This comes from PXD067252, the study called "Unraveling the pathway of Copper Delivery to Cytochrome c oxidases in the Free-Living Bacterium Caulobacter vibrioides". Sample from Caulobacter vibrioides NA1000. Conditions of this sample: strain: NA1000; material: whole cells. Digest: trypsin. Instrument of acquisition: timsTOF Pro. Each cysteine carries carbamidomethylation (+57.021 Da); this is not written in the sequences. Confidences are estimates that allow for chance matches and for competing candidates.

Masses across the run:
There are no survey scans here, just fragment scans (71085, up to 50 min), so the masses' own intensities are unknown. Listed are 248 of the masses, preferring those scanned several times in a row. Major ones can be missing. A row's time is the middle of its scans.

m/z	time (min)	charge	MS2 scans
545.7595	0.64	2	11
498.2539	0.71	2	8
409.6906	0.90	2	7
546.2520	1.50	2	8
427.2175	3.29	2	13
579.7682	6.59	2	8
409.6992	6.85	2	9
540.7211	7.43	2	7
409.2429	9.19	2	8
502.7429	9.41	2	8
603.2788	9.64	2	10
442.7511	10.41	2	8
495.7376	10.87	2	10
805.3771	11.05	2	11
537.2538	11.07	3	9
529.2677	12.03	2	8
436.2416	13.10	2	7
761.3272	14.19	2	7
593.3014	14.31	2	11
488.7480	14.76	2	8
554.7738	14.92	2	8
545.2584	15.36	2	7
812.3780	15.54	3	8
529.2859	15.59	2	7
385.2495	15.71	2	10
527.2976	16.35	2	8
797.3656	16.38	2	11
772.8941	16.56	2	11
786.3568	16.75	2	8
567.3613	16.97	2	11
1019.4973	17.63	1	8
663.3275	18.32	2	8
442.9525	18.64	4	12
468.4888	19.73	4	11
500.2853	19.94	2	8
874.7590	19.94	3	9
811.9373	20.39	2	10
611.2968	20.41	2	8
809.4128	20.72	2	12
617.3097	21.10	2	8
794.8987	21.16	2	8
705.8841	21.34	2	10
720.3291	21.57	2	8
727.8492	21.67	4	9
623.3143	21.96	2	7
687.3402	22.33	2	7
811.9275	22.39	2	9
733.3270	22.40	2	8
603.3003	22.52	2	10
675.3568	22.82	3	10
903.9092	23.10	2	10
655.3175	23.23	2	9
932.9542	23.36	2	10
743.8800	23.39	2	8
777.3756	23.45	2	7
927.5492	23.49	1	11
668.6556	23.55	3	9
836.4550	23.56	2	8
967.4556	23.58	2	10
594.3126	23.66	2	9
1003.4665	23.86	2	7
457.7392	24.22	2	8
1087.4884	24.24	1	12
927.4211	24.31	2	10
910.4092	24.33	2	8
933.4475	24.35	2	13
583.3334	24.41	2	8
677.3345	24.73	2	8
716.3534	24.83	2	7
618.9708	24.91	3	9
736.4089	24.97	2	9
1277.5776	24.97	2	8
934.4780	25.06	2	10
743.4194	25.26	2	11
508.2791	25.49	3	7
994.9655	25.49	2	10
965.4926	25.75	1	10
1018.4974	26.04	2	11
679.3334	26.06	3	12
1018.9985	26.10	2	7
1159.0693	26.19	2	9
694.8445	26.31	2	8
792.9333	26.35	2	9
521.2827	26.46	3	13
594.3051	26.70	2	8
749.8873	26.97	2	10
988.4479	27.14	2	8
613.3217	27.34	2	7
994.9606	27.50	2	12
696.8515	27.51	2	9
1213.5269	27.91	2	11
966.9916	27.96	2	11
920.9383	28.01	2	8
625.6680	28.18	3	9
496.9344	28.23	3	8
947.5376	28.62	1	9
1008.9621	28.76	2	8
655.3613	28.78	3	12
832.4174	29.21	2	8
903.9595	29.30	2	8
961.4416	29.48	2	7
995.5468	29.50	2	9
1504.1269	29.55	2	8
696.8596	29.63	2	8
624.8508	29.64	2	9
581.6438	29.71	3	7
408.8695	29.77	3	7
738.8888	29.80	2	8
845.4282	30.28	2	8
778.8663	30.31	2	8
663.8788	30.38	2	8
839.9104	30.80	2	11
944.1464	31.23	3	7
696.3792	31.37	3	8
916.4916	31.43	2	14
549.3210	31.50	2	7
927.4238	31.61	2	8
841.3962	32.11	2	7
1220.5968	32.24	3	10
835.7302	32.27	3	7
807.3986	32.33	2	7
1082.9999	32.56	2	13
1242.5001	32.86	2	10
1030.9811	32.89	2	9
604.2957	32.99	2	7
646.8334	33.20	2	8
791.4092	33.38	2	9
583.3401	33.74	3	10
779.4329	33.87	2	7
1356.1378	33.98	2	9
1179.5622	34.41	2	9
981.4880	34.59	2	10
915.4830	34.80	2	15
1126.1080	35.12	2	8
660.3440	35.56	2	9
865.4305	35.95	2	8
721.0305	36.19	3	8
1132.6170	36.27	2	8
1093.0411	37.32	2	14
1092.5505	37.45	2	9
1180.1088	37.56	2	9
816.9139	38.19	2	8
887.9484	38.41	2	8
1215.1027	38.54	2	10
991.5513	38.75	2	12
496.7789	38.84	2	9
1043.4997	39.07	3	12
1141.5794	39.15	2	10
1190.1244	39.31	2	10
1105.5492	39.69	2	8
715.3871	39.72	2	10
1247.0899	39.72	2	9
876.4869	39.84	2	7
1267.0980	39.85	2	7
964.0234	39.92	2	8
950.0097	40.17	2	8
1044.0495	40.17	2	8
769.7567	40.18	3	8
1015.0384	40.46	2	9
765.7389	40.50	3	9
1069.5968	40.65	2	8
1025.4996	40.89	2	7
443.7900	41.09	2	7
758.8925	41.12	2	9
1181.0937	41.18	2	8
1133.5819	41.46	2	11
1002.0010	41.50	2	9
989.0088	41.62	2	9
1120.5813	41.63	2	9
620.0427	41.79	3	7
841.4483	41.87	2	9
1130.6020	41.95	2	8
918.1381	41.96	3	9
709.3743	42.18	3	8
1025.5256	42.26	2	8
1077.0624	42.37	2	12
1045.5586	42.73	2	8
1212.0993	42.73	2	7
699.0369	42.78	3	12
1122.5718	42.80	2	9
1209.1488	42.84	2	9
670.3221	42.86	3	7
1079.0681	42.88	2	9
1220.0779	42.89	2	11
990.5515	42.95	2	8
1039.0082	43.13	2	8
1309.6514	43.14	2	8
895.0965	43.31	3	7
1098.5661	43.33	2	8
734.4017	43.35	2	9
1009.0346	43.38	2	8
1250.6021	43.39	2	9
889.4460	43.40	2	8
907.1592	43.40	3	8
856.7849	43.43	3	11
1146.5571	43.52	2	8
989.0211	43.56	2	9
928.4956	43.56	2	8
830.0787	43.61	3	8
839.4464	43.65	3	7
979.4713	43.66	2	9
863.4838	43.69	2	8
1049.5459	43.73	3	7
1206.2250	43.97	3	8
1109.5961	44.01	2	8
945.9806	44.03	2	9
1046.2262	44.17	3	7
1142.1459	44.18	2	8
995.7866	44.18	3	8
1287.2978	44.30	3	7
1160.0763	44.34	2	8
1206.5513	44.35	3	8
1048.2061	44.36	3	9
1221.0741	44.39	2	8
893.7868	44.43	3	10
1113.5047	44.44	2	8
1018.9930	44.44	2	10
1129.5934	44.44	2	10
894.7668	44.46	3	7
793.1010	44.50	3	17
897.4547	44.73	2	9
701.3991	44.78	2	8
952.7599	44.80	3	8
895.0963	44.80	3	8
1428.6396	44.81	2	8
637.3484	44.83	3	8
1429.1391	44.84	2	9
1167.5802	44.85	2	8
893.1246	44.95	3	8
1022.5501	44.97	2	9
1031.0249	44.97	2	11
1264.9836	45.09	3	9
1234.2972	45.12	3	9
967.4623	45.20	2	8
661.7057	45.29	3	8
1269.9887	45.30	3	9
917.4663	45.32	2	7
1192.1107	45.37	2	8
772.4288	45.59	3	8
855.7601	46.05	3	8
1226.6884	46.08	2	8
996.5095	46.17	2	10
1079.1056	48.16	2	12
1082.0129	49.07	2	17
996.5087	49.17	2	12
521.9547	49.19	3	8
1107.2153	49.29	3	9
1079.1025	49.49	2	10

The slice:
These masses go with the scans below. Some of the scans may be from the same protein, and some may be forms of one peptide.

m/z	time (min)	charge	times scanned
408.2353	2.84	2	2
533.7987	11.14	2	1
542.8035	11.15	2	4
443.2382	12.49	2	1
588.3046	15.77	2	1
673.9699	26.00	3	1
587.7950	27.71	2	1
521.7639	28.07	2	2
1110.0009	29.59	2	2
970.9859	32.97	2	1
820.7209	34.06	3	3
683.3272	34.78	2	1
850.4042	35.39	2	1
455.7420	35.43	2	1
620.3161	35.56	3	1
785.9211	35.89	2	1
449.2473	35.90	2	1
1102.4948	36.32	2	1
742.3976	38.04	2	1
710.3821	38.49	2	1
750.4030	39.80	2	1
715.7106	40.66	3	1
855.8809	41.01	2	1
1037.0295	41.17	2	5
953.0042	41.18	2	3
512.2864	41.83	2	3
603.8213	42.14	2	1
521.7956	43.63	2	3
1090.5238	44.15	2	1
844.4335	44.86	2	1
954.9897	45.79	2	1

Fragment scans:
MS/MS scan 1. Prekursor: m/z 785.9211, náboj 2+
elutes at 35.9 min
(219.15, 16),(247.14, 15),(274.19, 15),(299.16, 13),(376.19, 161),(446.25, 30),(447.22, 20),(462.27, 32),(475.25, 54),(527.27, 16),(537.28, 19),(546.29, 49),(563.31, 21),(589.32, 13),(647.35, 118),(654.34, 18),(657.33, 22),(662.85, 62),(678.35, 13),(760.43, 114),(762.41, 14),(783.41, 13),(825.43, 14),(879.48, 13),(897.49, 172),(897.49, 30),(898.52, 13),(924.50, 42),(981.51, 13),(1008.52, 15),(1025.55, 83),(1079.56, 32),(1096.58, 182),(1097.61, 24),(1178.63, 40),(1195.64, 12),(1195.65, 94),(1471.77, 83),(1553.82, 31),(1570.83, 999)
Peak identities: 219.15 = a(2), 247.14 = b(2), 274.19 = y(2), 376.19 = b(3), 447.22 = FEVA internal, 462.27 = y(4), 475.25 = b(4), 546.29 = b(5), 589.32 = y(11)-H2O^2, 647.35 = y(6), 654.34 = y(12)-NH3^2, 657.33 = b(6)-NH3, 662.85 = y(12)^2, 760.43 = y(7), 879.48 = y(8)-H2O, 897.49 = y(8), 924.50 = b(8), 981.51 = b(9), 1008.52 = y(9)-NH3, 1025.55 = y(9), 1079.56 = y(10)-NH3, 1096.58 = y(10), 1178.63 = y(11)-NH3, 1195.65 = y(11), 1471.77 = y(13), 1570.83 = precursor
Possible sequences:
* VFEVAQHLGQSTVR (0.99)

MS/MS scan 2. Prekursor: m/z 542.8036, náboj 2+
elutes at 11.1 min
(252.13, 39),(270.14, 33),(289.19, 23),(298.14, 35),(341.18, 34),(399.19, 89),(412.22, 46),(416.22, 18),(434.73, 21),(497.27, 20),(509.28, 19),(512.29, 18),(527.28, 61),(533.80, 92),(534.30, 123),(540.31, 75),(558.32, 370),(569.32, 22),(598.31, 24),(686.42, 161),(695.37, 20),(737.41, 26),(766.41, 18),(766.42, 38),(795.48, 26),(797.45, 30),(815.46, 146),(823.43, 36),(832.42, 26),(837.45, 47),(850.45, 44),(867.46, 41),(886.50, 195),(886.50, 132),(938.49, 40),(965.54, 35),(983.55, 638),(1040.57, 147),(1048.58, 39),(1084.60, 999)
Peak identities: 252.13 = b(3)-H2O, 270.14 = b(3), 289.19 = y(3), 341.18 = PATA internal, 399.19 = b(4), 412.22 = PATAA internal, 527.28 = b(5), 533.80 = precursor-H2O^2, 534.30 = precursor-H2O^2 iso1, 540.31 = y(6)-H2O, 558.32 = y(6), 686.42 = y(7), 695.37 = b(7), 797.45 = y(8)-H2O, 815.46 = y(8), 867.46 = b(9), 886.50 = y(9), 938.49 = b(10), 965.54 = y(10)-H2O, 983.55 = y(10), 1084.60 = precursor
Possible sequences:
* TPAEKPATAAK (0.99)

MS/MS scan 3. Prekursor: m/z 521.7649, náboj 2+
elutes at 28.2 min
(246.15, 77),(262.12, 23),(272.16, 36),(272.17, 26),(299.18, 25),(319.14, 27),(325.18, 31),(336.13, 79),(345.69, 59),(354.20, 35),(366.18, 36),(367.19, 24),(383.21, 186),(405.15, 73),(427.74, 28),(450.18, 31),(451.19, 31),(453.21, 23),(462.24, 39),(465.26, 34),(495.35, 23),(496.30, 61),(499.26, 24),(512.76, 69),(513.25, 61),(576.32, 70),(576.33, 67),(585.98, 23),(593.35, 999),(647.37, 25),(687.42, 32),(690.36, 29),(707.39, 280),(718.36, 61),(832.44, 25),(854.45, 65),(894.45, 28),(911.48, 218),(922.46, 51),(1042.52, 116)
Peak identities: 246.15 = y(2), 262.12 = FN internal, 336.13 = b(3), 345.69 = y(6)-NH3^2, 354.20 = y(6)^2, 366.18 = y(3)-NH3, 383.21 = y(3), 427.74 = y(7)^2, 450.18 = b(4), 496.30 = y(4), 512.76 = precursor-H2O^2, 513.25 = precursor-NH3^2, 576.32 = y(5)-NH3, 593.35 = y(5), 690.36 = y(6)-NH3, 707.39 = y(6), 854.45 = y(7), 894.45 = y(8)-NH3, 911.48 = y(8), 1042.52 = precursor
Possible sequences:
* MGFNPLHAR (0.99)

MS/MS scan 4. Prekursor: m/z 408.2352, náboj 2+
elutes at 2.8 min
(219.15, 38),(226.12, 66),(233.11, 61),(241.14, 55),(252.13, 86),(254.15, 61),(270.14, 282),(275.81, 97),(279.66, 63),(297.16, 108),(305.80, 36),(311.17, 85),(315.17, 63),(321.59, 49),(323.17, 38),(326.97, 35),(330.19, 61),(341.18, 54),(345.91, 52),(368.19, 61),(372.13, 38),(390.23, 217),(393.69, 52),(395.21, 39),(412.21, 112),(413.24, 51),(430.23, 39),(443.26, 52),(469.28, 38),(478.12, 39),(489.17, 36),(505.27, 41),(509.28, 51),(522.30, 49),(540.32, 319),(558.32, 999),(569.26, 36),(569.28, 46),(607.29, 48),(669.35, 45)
Peak identities: 252.13 = PAT-H2O internal, 270.14 = PAT internal, 279.66 = y(6)^2, 315.17 = ATAA internal, 341.18 = PATA internal, 390.23 = y(4), 443.26 = y(5)-H2O, 509.28 = b(5)-H2O, 540.32 = y(6)-H2O, 558.32 = y(6), 669.35 = b(7)
Possible sequences:
* EKPATAAK (0.25)

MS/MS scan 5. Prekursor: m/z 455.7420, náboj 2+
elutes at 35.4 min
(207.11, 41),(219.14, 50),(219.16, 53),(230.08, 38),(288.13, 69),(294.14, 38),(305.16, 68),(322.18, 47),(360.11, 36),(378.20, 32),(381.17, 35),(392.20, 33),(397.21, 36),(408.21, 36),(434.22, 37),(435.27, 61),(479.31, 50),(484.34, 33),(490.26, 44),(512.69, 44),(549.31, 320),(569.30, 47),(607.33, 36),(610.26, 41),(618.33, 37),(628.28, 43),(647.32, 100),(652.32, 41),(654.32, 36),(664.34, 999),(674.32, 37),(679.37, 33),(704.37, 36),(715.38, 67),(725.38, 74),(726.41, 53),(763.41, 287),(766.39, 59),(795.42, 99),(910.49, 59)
Peak identities: 305.16 = y(2)-NH3, 322.18 = y(2), 435.27 = y(3), 549.31 = y(4), 647.32 = y(5)-NH3, 664.34 = y(5), 763.41 = y(6)
Possible sequences:
* FVDNIFR (0.99)

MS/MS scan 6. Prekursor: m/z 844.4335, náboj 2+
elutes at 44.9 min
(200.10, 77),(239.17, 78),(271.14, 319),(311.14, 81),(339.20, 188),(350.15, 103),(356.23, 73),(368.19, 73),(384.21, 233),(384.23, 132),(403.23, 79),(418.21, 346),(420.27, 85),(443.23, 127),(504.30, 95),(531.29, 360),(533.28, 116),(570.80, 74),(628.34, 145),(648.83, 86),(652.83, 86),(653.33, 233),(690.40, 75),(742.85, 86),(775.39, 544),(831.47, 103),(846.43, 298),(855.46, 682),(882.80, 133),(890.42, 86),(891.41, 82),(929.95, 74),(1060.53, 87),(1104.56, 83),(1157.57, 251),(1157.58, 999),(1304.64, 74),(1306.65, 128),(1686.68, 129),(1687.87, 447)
Peak identities: 200.10 = b(2), 271.14 = b(3), 356.23 = a(4), 384.23 = b(4), 531.29 = b(5), 628.34 = b(6), 652.83 = y(12)^2, 775.39 = y(7), 890.42 = y(8), 1060.53 = y(10), 1157.58 = y(11), 1304.64 = y(12), 1687.87 = precursor
Possible sequences:
* AQAIFPAVDPLDSTSR (0.90)

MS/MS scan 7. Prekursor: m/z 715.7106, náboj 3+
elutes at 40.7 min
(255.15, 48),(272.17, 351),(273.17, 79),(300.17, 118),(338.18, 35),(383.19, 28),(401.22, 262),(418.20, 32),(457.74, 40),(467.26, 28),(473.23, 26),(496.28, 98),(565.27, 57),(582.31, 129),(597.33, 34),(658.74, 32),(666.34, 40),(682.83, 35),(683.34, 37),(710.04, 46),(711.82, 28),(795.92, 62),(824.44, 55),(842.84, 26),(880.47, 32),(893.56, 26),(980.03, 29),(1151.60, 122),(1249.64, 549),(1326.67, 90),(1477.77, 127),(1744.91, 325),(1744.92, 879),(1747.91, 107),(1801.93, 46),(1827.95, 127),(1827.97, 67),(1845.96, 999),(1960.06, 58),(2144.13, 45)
Peak identities: 272.17 = a(2), 300.17 = b(2), 401.22 = b(3), 418.20 = y(4), 457.74 = y(8)^2, 496.28 = PGLID internal, 565.27 = y(5), 582.31 = y(16)^3, 682.83 = y(12)^2, 683.34 = y(12)^2 iso1, 710.04 = precursor-NH3^3, 795.92 = y(14)^2, 824.44 = y(15)^2, 980.03 = y(18)^2, 1249.64 = y(11), 1477.77 = y(13), 1744.91 = y(16), 1827.95 = y(17)-H2O, 1845.96 = y(17)
Possible sequences:
* WITPGLIDPHTHLVFAGDR (0.99)

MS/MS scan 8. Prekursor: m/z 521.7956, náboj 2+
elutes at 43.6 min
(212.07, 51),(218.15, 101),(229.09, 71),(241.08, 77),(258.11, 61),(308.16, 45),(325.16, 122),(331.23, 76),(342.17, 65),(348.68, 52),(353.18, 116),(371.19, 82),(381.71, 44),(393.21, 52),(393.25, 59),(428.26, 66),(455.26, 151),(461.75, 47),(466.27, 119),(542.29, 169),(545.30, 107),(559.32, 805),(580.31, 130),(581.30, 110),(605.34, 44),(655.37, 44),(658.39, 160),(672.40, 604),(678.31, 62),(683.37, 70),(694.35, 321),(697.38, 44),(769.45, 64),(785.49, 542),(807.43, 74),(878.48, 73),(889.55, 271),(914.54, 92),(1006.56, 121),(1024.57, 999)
Peak identities: 229.09 = NN internal, 241.08 = b(2)-NH3, 258.11 = b(2), 331.23 = y(3), 342.17 = INN internal, 353.18 = b(3)-H2O, 371.19 = b(3), 393.25 = y(7)^2, 455.26 = LINN internal, 466.27 = b(4)-H2O, 542.29 = y(5)-NH3, 559.32 = y(5), 580.31 = b(5)-H2O, 581.30 = b(5)-NH3, 655.37 = y(6)-NH3, 672.40 = y(6), 694.35 = b(6)-H2O, 785.49 = y(7), 807.43 = b(7)-H2O, 878.48 = b(8)-H2O, 914.54 = y(8)
Possible sequences:
* QELINNIAK (0.99)

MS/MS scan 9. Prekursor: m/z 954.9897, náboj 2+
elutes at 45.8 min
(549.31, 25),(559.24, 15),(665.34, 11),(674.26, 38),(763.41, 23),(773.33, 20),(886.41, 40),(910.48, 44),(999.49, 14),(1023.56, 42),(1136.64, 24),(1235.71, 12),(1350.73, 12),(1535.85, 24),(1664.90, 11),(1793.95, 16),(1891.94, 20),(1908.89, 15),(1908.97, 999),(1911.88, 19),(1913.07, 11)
Peak identities: 549.31 = y(4), 559.24 = b(5), 674.26 = b(6), 763.41 = y(6), 773.33 = b(7), 886.41 = b(8), 910.48 = y(7), 999.49 = b(9), 1023.56 = y(8), 1136.64 = y(9), 1235.71 = y(10), 1350.73 = y(11), 1535.85 = y(13), 1664.90 = y(14), 1793.95 = y(15), 1908.97 = precursor
Possible sequences:
* DEEGKDVLLFVDNIFR (0.99)

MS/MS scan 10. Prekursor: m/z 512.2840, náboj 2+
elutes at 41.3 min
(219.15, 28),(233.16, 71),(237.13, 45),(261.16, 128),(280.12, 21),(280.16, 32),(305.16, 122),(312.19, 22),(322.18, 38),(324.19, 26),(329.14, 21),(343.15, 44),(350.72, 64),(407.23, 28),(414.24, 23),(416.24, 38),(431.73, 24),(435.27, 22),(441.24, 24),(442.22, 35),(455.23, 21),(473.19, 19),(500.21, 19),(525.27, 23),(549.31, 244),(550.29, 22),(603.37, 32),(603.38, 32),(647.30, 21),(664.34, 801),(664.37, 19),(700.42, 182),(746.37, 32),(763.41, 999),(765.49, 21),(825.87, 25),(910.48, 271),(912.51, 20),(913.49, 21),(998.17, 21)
Compared with scan 5, this peptide measures about 113.08 Da heavier. The peaks in common include scan 5's y(2), y(3), y(4), y(5) and y(6).
Peak identities: 233.16 = a(2), 261.16 = b(2), 305.16 = y(2)-NH3, 322.18 = y(2), 435.27 = y(3), 549.31 = y(4), 647.30 = y(5)-NH3, 664.34 = y(5), 746.37 = y(6)-NH3, 763.41 = y(6), 910.48 = y(7)
Possible sequences:
* LFVDNIFR (0.99)

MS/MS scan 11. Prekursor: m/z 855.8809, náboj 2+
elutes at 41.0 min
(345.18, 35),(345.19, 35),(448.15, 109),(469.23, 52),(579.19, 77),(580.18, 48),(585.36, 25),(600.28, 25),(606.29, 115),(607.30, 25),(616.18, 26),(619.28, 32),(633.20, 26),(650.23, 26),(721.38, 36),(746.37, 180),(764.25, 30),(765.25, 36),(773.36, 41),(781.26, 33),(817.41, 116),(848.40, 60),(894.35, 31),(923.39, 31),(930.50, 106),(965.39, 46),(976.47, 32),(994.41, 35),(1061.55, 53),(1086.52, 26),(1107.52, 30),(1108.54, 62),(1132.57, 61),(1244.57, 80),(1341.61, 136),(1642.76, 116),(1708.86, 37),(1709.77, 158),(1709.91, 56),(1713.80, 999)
Peak identities: 448.15 = b(4), 579.19 = b(5), 633.20 = b(6)-NH3, 650.23 = b(6), 746.37 = y(6), 764.25 = b(7)-NH3, 773.36 = y(14)-H2O^2, 781.26 = b(7), 817.41 = y(7), 894.35 = b(8), 930.50 = y(8), 965.39 = b(9), 1061.55 = y(9), 1132.57 = y(10)
Possible sequences:
* M(+15.99)DANMAMLAPEELMK (0.85)
* MDANM(+15.99)AMLAPEELMK (0.05)
The fragments leave the site open.

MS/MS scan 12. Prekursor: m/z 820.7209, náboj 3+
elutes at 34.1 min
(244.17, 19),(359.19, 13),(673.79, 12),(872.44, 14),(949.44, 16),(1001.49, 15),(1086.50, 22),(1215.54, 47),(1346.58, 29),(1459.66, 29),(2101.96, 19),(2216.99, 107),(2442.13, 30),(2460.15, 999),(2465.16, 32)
Peak identities: 244.17 = y(2), 359.19 = y(3), 673.79 = b(11)^2, 872.44 = y(8), 949.44 = b(8), 1001.49 = y(9), 1086.50 = b(9), 1215.54 = b(10), 1346.58 = b(11), 1459.66 = b(12), 2101.96 = b(18), 2216.99 = b(19), 2460.15 = precursor
Possible sequences:
* TREGNDLYHEMIESNVNVDPK (0.90)

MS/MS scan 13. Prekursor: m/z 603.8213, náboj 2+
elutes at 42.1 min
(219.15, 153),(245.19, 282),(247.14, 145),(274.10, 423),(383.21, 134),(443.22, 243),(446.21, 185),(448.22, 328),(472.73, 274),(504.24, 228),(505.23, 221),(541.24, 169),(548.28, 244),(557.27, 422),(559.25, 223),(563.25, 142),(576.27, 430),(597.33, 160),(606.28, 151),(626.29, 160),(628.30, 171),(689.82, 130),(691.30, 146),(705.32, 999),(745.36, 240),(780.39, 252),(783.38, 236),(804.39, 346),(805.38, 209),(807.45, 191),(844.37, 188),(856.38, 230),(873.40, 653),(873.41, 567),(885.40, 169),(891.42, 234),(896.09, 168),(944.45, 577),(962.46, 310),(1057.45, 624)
Peak identities: 245.19 = y(2), 448.22 = b(4), 505.23 = b(5), 548.28 = a(6), 559.25 = b(6)-NH3, 576.27 = b(6), 705.32 = b(7), 804.39 = b(8), 873.41 = b(9)-H2O, 891.42 = b(9), 944.45 = b(10)-H2O, 962.46 = b(10)
Possible sequences:
* FTQAGAEVSALL (0.99)

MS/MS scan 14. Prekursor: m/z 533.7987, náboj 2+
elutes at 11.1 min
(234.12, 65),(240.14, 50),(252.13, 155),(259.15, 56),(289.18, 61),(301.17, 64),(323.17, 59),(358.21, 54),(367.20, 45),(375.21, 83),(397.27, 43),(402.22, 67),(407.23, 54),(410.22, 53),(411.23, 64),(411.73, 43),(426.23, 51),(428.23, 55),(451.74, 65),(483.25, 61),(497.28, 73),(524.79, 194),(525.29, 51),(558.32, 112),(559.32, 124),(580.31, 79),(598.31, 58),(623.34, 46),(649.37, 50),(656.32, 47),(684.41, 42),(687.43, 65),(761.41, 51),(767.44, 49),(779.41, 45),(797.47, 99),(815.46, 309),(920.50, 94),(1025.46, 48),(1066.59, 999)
Peak identities: no assignments
Possible sequences: no reliable match

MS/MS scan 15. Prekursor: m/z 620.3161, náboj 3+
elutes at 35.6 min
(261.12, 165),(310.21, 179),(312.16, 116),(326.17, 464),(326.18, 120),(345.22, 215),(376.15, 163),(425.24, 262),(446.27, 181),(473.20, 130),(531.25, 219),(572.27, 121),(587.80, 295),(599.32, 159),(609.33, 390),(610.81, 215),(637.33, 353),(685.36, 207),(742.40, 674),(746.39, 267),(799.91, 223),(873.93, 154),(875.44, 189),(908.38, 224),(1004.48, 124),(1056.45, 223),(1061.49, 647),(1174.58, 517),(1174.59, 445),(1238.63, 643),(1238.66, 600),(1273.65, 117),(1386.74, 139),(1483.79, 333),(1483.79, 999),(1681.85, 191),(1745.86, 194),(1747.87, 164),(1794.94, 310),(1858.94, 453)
Peak identities: 261.12 = b(2), 310.21 = PLV internal, 312.16 = b(3)-CH4SO, 326.17 = DPL internal, 345.22 = y(3), 376.15 = b(3), 425.24 = DPLV internal, 446.27 = y(4), 473.20 = b(4), 531.25 = y(9)^2, 587.80 = y(10)^2, 609.33 = y(5), 637.33 = y(11)^2, 685.36 = b(6), 742.40 = y(13)^2, 746.39 = y(6), 799.91 = y(14)^2, 875.44 = y(7), 1004.48 = y(8), 1061.49 = y(9), 1174.59 = y(10), 1273.65 = y(11), 1386.74 = y(12), 1483.79 = y(13), 1681.85 = y(15)-CH4SO, 1745.86 = y(15), 1858.94 = precursor
Possible sequences:
* IM(+15.99)DPLVIGEEHYTVAR (0.99)

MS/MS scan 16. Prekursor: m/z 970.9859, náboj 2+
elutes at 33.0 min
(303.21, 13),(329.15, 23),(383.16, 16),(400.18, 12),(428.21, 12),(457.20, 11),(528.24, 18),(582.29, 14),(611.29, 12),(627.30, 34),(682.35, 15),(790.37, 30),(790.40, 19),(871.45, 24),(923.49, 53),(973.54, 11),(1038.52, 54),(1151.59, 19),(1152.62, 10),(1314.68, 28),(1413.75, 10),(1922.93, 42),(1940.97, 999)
Peak identities: no assignments
Possible sequences: not identified

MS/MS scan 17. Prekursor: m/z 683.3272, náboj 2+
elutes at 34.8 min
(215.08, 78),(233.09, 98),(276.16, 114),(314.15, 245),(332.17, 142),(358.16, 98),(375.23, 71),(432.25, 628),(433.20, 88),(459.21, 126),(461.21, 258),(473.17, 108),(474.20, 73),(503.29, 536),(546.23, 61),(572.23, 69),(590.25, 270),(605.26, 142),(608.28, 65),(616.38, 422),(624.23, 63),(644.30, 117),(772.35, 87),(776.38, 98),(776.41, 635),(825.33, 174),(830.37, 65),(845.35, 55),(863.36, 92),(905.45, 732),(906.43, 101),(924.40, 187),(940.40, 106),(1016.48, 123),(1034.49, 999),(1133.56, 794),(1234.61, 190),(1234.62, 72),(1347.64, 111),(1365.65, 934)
Peak identities: 215.08 = b(2)-H2O, 233.09 = b(2), 276.16 = y(2), 314.15 = b(3)-H2O, 332.17 = b(3), 358.16 = VEE internal, 375.23 = y(3), 432.25 = y(4), 459.21 = TVEE internal, 461.21 = b(4), 474.20 = ECLA internal, 503.29 = y(5), 572.23 = b(5)-H2O, 590.25 = b(5), 616.38 = y(6), 776.41 = y(7), 845.35 = b(7)-H2O, 863.36 = b(7), 905.45 = y(8), 1016.48 = y(9)-H2O, 1034.49 = y(9), 1133.56 = y(10), 1234.61 = y(11), 1365.65 = precursor
Possible sequences:
* MTVEECLAGVTR (0.99)

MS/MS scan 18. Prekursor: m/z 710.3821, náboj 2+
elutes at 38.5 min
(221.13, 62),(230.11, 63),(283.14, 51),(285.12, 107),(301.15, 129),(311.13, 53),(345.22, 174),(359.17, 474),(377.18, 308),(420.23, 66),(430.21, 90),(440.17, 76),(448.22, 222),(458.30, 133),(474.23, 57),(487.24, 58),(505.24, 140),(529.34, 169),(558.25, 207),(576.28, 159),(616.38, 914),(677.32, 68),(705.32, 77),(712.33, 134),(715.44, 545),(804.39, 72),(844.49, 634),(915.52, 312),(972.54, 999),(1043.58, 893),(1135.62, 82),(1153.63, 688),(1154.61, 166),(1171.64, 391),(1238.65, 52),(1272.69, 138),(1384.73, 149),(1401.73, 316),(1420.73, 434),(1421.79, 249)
Against scan 13, this peptide measures about 213.12 Da heavier. Recurring here: that scan's b(4), b(5), b(6), b(7) and b(8). Moved by the same mass: that scan's y(2) to 458.30 (y(4) here).
Peak identities: 221.13 = a(2), 283.14 = TQA-H2O internal, 301.15 = TQA internal, 345.22 = y(3), 359.17 = b(3)-H2O, 377.18 = b(3), 430.21 = b(4)-H2O, 448.22 = b(4), 458.30 = y(4), 505.24 = b(5), 529.34 = y(5), 576.28 = b(6), 616.38 = y(6), 677.32 = a(7), 705.32 = b(7), 715.44 = y(7), 804.39 = b(8), 844.49 = y(8), 915.52 = y(9), 972.54 = y(10), 1043.58 = y(11), 1153.63 = y(12)-H2O, 1154.61 = y(12)-NH3, 1171.64 = y(12), 1272.69 = y(13)
Possible sequences:
* FTQAGAEVSALLGR (0.99)

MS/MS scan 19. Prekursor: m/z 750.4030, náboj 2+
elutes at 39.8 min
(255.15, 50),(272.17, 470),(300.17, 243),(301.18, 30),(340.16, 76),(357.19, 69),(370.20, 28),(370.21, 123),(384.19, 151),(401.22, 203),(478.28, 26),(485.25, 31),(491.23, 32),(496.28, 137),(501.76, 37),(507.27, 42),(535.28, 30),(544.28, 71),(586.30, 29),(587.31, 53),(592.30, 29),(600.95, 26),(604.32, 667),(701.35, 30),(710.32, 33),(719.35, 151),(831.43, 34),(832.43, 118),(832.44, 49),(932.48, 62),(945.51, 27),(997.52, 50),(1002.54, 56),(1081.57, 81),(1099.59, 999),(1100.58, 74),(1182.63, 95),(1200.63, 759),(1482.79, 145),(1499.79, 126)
Relative to scan 7, the neutral mass is about 645.32 Da lighter. Recurring here: that scan's b(2) and b(3). Moved by the same mass, divided by the ion's charge: scan 7's y(11) to 604.32 (y(5) here), y(15)^2 to 501.76 (y(9)^2 here), y(16) to 1099.59 (y(10) here), y(17) to 1200.63 (y(11) here).
Peak identities: 272.17 = a(2), 300.17 = b(2), 370.21 = y(3), 401.22 = b(3), 496.28 = PGLID internal, 501.76 = y(9)^2, 507.27 = y(4), 586.30 = y(5)-H2O, 604.32 = y(5), 701.35 = y(6)-H2O, 719.35 = y(6), 832.43 = y(7), 945.51 = y(8), 1002.54 = y(9), 1081.57 = y(10)-H2O, 1099.59 = y(10), 1182.63 = y(11)-H2O, 1200.63 = y(11), 1499.79 = precursor
Possible sequences:
* WITPGLIDPHTHL (0.99)

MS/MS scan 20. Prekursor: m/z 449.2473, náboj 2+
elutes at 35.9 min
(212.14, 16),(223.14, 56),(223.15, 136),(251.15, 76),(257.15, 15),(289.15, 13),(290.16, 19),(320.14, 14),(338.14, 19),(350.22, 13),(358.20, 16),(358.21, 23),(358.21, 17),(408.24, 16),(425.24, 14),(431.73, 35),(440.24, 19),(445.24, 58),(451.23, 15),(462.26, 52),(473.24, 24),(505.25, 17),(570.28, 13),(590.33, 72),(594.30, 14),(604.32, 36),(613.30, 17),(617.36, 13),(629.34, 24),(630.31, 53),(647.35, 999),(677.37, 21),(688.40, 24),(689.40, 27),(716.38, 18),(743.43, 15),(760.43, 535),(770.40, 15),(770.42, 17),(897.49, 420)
Relative to scan 1, this peptide measures about 673.35 Da lighter. The peaks in common include that scan's y(4), y(6) and y(7). Moved by the same mass: that scan's b(8) to 251.15 (b(2) here).
Peak identities: 223.15 = a(2), 251.15 = b(2), 290.16 = b(3)-H2O, 358.21 = y(3)-NH3, 440.24 = precursor-H2O^2, 445.24 = y(4)-NH3, 462.26 = y(4), 505.25 = b(5)-H2O, 590.33 = y(5), 629.34 = y(6)-H2O, 630.31 = y(6)-NH3, 647.35 = y(6), 760.43 = y(7), 897.49 = precursor
Possible sequences:
* HLGQSTVR (0.99)

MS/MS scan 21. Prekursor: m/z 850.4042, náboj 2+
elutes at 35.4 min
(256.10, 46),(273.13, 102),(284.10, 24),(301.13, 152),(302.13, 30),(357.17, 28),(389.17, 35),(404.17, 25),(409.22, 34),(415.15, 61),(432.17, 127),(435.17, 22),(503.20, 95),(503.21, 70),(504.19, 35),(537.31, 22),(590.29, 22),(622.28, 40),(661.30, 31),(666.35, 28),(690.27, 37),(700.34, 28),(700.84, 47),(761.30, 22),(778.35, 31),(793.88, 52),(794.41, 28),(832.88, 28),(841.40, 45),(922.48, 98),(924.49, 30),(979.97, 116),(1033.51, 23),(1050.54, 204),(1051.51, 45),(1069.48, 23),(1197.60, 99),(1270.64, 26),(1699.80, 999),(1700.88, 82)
Peak identities: 273.13 = a(2), 284.10 = b(2)-NH3, 301.13 = b(2), 404.17 = a(3), 415.15 = b(3)-NH3, 432.17 = b(3), 503.21 = b(4), 537.31 = y(4), 590.29 = y(11)-H2O^2, 666.35 = y(5), 690.27 = b(6)-NH3, 700.34 = y(13)^2, 700.84 = y(13)^2 iso1, 761.30 = b(7)-NH3, 794.41 = y(6), 841.40 = precursor-H2O^2, 922.48 = y(8), 1033.51 = y(10)-NH3, 1050.54 = y(10), 1197.60 = y(11), 1699.80 = precursor
Possible sequences:
* NWMAFGAGAQESFRK (0.99)

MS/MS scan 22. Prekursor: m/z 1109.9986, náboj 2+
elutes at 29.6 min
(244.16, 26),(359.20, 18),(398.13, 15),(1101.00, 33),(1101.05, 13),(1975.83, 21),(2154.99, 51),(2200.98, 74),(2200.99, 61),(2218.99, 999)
Relative to scan 12, this peptide measures about 241.16 Da lighter. Shared peaks include that scan's y(2) and y(3). Shifted by that mass: scan 12's b(19) to 1975.83 (b(17) here).
Peak identities: 244.16 = y(2), 359.20 = y(3), 398.13 = b(4)-H2O, 1101.00 = precursor-H2O^2, 1975.83 = b(17), 2218.99 = precursor
Possible sequences:
* EGNDLYHEM(+15.99)IESNVNVDPK (0.60)

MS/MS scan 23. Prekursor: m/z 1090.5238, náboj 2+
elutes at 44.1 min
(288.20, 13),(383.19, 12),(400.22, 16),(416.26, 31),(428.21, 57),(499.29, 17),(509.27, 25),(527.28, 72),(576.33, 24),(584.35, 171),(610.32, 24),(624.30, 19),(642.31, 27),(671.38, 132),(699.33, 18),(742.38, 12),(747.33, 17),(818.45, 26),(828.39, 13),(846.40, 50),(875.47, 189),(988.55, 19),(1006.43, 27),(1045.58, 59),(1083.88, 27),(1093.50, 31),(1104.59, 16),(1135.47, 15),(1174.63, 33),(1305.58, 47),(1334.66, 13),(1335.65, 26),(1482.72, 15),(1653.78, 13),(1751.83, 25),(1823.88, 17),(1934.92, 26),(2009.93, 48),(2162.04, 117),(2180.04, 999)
Peak identities: 288.20 = y(2), 400.22 = a(5), 416.26 = y(3), 428.21 = b(5), 499.29 = a(6), 509.27 = b(6)-H2O, 527.28 = b(6), 584.35 = y(5), 624.30 = b(7)-H2O, 642.31 = b(7), 671.38 = y(6), 699.33 = b(8), 818.45 = y(7), 828.39 = b(9)-H2O, 846.40 = b(9), 875.47 = y(8), 988.55 = y(9), 1006.43 = b(10), 1045.58 = y(10), 1135.47 = b(11), 1174.63 = y(11), 1305.58 = b(13), 1334.66 = y(12), 1653.78 = y(15), 1823.88 = y(17), 2009.93 = y(19), 2180.04 = precursor
Possible sequences:
* GLADAVDGFCEGIGFSPAQIR (0.99)

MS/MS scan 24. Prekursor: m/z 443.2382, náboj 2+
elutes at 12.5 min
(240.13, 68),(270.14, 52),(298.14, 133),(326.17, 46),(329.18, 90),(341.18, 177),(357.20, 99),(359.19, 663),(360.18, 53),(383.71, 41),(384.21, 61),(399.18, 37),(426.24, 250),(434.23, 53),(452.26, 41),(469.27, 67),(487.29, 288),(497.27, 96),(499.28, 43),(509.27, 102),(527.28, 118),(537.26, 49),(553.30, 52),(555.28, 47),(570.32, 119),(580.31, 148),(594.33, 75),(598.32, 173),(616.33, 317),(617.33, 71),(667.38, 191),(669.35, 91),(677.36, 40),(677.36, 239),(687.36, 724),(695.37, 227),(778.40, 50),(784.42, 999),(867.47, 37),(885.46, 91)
Compared with scan 2, this peptide measures about 199.13 Da lighter. Recurring here: that scan's b(3), b(4), b(5) and b(7). Moved by the same mass: that scan's y(6) to 359.19 (y(4) here), y(7) to 487.29 (y(5) here), y(8) to 616.33 (y(6) here), y(9) to 687.36 (y(7) here), y(10) to 784.42 (y(8) here).
Peak identities: 270.14 = b(3), 298.14 = PAE internal, 329.18 = AEK internal, 341.18 = y(4)-H2O, 359.19 = y(4), 383.71 = y(8)-H2O^2, 399.18 = b(4), 426.24 = PAEK internal, 434.23 = precursor-H2O^2, 469.27 = y(5)-H2O, 487.29 = y(5), 499.28 = a(5), 509.27 = b(5)-H2O, 527.28 = b(5), 598.32 = y(6)-H2O, 616.33 = y(6), 667.38 = a(7), 669.35 = y(7)-H2O, 677.36 = b(7)-H2O, 687.36 = y(7), 695.37 = b(7), 778.40 = b(8)-H2O, 784.42 = y(8), 885.46 = precursor
Possible sequences:
* TPAEKPATA (0.99)

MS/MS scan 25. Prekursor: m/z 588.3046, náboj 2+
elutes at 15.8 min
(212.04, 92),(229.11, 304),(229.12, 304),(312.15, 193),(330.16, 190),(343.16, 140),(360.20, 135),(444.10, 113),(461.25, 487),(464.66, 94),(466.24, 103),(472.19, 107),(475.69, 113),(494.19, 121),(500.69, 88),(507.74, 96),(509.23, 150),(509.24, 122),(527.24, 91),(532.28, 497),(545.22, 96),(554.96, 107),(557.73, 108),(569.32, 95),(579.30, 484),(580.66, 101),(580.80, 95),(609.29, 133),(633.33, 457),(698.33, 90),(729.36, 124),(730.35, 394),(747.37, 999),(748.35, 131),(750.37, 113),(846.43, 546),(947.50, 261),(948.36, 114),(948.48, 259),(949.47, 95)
Peak identities: 229.12 = b(2), 312.15 = b(3)-H2O, 330.16 = b(3), 360.20 = y(3), 461.25 = y(4), 532.28 = y(5), 579.30 = precursor-H2O^2, 633.33 = y(6), 698.33 = b(7)-NH3, 729.36 = y(7)-H2O, 730.35 = y(7)-NH3, 747.37 = y(7), 846.43 = y(8), 947.50 = y(9)
Possible sequences:
* VETVNTATGQR (0.99)

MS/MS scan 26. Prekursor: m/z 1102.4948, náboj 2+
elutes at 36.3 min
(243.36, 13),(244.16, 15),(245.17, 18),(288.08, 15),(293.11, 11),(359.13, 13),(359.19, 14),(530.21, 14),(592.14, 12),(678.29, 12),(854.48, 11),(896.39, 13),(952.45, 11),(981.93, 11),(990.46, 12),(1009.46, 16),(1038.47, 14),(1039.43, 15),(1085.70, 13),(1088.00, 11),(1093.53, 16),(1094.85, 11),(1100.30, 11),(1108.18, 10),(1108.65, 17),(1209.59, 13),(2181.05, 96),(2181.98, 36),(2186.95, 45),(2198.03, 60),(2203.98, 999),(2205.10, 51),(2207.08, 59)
Peak identities: 244.16 = y(2), 359.19 = y(3), 530.21 = b(5), 1009.46 = y(17)^2, 2203.98 = precursor
Possible sequences:
* EGN(+0.98)DLYHEMIESNVNVDPK (0.30)
* EGNDLYHEMIESN(+0.98)VNVDPK (0.05)
The fragments leave the site open.

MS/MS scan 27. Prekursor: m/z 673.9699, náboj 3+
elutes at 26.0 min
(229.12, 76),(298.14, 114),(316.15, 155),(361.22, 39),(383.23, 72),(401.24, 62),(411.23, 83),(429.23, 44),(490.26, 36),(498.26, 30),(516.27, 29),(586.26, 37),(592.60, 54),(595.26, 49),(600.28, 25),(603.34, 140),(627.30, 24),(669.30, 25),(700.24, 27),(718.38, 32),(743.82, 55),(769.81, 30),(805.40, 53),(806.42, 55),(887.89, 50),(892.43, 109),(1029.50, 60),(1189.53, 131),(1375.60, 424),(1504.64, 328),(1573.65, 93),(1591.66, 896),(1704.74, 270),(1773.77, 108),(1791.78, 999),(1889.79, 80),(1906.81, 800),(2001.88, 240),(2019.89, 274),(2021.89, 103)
Peak identities: 229.12 = b(2), 298.14 = b(3)-H2O, 316.15 = b(3), 361.22 = y(3), 401.24 = a(4), 411.23 = b(4)-H2O, 429.23 = b(4), 490.26 = y(4), 498.26 = b(5)-H2O, 516.27 = b(5), 586.26 = y(10)-H2O^2, 595.26 = y(10)^2, 603.34 = y(5), 627.30 = b(6)-H2O, 718.38 = y(6), 743.82 = y(13)-H2O^2, 805.40 = y(7), 887.89 = y(16)-NH3^2, 892.43 = y(8), 1029.50 = y(9), 1189.53 = y(10), 1375.60 = y(12), 1504.64 = y(13), 1573.65 = y(14)-H2O, 1591.66 = y(14), 1704.74 = y(15), 1773.77 = y(16)-H2O, 1791.78 = y(16), 1889.79 = y(17)-NH3, 1906.81 = y(17), 2019.89 = precursor
Possible sequences:
* IDSLSEGECHSSDLESVR (0.99)

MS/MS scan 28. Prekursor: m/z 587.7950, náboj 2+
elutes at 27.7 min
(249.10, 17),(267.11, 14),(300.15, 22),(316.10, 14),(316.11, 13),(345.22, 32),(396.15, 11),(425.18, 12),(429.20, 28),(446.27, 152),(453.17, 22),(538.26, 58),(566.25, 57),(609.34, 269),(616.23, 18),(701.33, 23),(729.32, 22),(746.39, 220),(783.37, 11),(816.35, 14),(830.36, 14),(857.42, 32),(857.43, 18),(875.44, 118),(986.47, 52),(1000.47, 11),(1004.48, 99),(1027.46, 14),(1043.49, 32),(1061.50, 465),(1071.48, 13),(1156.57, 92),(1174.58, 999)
Compared with scan 15, the neutral mass is about 684.35 Da lighter. Shared peaks include scan 15's y(3), y(4), y(5), y(6), y(7), y(8) and y(9).
Peak identities: 300.15 = b(3), 316.11 = GEE internal, 345.22 = y(3), 396.15 = EEH internal, 429.20 = b(4), 446.27 = y(4), 453.17 = GEEH internal, 538.26 = a(5), 566.25 = b(5), 609.34 = y(5), 701.33 = a(6), 729.32 = b(6), 746.39 = y(6), 830.36 = b(7), 857.42 = y(7)-H2O, 875.44 = y(7), 986.47 = y(8)-H2O, 1000.47 = b(9), 1004.48 = y(8), 1043.49 = y(9)-H2O, 1061.50 = y(9), 1174.58 = precursor
Possible sequences:
* IGEEHYTVAR (0.99)

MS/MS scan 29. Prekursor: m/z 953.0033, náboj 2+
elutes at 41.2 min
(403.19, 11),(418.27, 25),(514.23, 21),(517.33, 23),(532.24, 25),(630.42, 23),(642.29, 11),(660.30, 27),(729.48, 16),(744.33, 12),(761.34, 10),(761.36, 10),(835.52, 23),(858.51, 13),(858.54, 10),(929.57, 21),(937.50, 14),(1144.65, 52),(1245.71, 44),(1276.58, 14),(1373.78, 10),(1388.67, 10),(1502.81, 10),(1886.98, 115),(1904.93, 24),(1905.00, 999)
Peak identities: 403.19 = b(4), 418.27 = y(4), 514.23 = b(5)-H2O, 517.33 = y(5), 532.24 = b(5), 630.42 = y(6), 642.29 = b(6)-H2O, 660.30 = b(6), 729.48 = y(7), 744.33 = b(7)-NH3, 761.34 = b(7), 858.54 = y(8), 929.57 = y(9), 1144.65 = y(11), 1245.71 = y(12), 1373.78 = y(13), 1388.67 = b(13), 1502.81 = y(14), 1905.00 = precursor
Possible sequences:
* PSFAEQTNTAEVLVTGIK (0.99)

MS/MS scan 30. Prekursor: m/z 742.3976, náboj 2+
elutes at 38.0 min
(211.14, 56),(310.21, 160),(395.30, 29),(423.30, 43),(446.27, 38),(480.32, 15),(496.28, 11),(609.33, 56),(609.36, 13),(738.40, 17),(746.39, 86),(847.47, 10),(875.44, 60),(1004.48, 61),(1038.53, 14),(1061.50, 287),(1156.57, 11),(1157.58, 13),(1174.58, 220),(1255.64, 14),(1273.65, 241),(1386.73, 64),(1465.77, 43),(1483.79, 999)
Against scan 28, the neutral mass is about 309.21 Da heavier. Shared peaks include scan 28's y(4), y(5), y(6), y(7), y(8) and y(9). Moved by the same mass: scan 28's b(3) to 609.36 (b(6) here), b(4) to 738.40 (b(7) here), b(6) to 1038.53 (b(9) here).
Peak identities: 211.14 = b(2), 310.21 = b(3), 395.30 = a(4), 423.30 = b(4), 446.27 = y(4), 480.32 = b(5), 609.33 = y(5), 609.36 = b(6), 738.40 = b(7), 746.39 = y(6), 875.44 = y(7), 1004.48 = y(8), 1038.53 = b(9), 1061.50 = y(9), 1156.57 = y(10)-H2O, 1157.58 = y(10)-H2O iso1, 1174.58 = y(10), 1255.64 = y(11)-H2O, 1273.65 = y(11), 1386.73 = y(12), 1483.79 = precursor
Possible sequences:
* PLVIGEEHYTVAR (0.99)

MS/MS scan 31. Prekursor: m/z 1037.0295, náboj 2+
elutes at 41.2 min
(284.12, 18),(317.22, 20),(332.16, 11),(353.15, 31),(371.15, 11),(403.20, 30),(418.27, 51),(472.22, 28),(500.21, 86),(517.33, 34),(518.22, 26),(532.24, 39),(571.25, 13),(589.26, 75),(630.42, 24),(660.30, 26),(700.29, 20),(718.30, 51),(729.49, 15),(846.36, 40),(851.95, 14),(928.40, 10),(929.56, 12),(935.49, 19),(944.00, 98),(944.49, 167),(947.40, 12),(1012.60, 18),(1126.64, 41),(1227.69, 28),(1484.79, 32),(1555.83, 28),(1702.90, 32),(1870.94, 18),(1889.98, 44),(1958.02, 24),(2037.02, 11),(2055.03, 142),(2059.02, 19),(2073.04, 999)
Relative to scan 29, the neutral mass is about 168.05 Da heavier. Recurring here: that scan's y(4), y(5), y(6), y(7) and y(9).
Peak identities: 284.12 = b(3), 317.22 = y(3), 332.16 = PSF internal, 353.15 = b(4)-H2O, 371.15 = b(4), 403.20 = APSF internal, 418.27 = y(4), 500.21 = b(5)-H2O, 517.33 = y(5), 518.22 = b(5), 532.24 = PSFAE internal, 571.25 = b(6)-H2O, 589.26 = b(6), 630.42 = y(6), 660.30 = PSFAEQ internal, 700.29 = b(7)-H2O, 718.30 = b(7), 729.49 = y(7), 846.36 = b(8), 851.95 = y(16)^2, 929.56 = y(9), 935.49 = y(18)-NH3^2, 944.00 = y(18)^2, 944.49 = y(18)^2 iso1, 947.40 = b(9), 1012.60 = y(10), 1126.64 = y(11), 1227.69 = y(12), 1484.79 = y(14), 1555.83 = y(15), 1702.90 = y(16), 1958.02 = y(19), 2073.04 = precursor
Possible sequences:
* DAPSFAEQTNT(-18.01)AEVLVTGIK (0.85)

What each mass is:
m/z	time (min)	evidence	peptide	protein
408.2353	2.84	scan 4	EKPATAAK (only a guess)	atpD, if the peptide is right
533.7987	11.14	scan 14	not assigned	-
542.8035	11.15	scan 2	TPAEKPATAAK	atpD
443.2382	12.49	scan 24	TPAEKPATA	atpD
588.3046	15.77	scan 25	VETVNTATGQR	atpD
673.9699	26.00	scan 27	IDSLSEGECHSSDLESVR	TetR-family transcriptional regulator (A0A0H3C524)
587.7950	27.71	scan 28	IGEEHYTVAR	atpD
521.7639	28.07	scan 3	MGFNPLHAR	hutI
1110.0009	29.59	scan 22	EGNDLYHEM(+15.99)IESNVNVDPK (uncertain)	atpD, if the peptide is right
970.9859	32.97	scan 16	not assigned	-
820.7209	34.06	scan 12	TREGNDLYHEMIESNVNVDPK	atpD
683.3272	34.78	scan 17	MTVEECLAGVTR	hutI
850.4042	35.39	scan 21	NWMAFGAGAQESFRK	Uncharacterized protein (A0A0H3CDE0)
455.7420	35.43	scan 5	FVDNIFR	atpD
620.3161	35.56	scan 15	IM(+15.99)DPLVIGEEHYTVAR	atpD
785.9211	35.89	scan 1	VFEVAQHLGQSTVR	atpD
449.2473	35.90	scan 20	HLGQSTVR	atpD
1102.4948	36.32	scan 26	EGN(+0.98)DLYHEMIESNVNVDPK (only a guess)	atpD, if the peptide is right
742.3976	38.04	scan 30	PLVIGEEHYTVAR	atpD
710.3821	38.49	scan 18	FTQAGAEVSALLGR	atpD
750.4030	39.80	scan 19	WITPGLIDPHTHL	hutI
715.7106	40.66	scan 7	WITPGLIDPHTHLVFAGDR	hutI
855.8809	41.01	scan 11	M(+15.99)DANMAMLAPEELMK (site uncertain)	Uncharacterized protein (A0A0H3CDE0)
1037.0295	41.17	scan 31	DAPSFAEQTNT(-18.01)AEVLVTGIK	atpD
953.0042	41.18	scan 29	PSFAEQTNTAEVLVTGIK	atpD
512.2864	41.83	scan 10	LFVDNIFR	atpD
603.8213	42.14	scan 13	FTQAGAEVSALL	atpD
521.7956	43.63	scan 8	QELINNIAK	atpD
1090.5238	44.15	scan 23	GLADAVDGFCEGIGFSPAQIR	hutI
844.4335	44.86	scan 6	AQAIFPAVDPLDSTSR	atpD
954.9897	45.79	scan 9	DEEGKDVLLFVDNIFR	atpD

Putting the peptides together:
- Scans 1, 2, 5, 6, 8, 9, 10, 12, 13, 15, 18, 20, 24, 25, 28, 29, 30 and 31: 18 peptides of ATP synthase subunit beta (atpD, Q9A2V9). These scans cover residues 4-14, 90-100, 102-115, 175-194, 223-231, 246-266, 307-336 and 403-434 of its 539 residues. Scans 4, 22 and 26 may belong here too.
- Scans 3, 7, 17, 19 and 23: 5 peptides of Imidazolonepropionase (hutI, B8H2S2). These scans cover residues 61-79, 204-224, 339-350 and 388-396 of its 401 residues.
- Scans 11 and 21: 2 peptides of Uncharacterized protein (CCNA_03873, A0A0H3CDE0). These scans cover residues 38-67 of its 85 residues.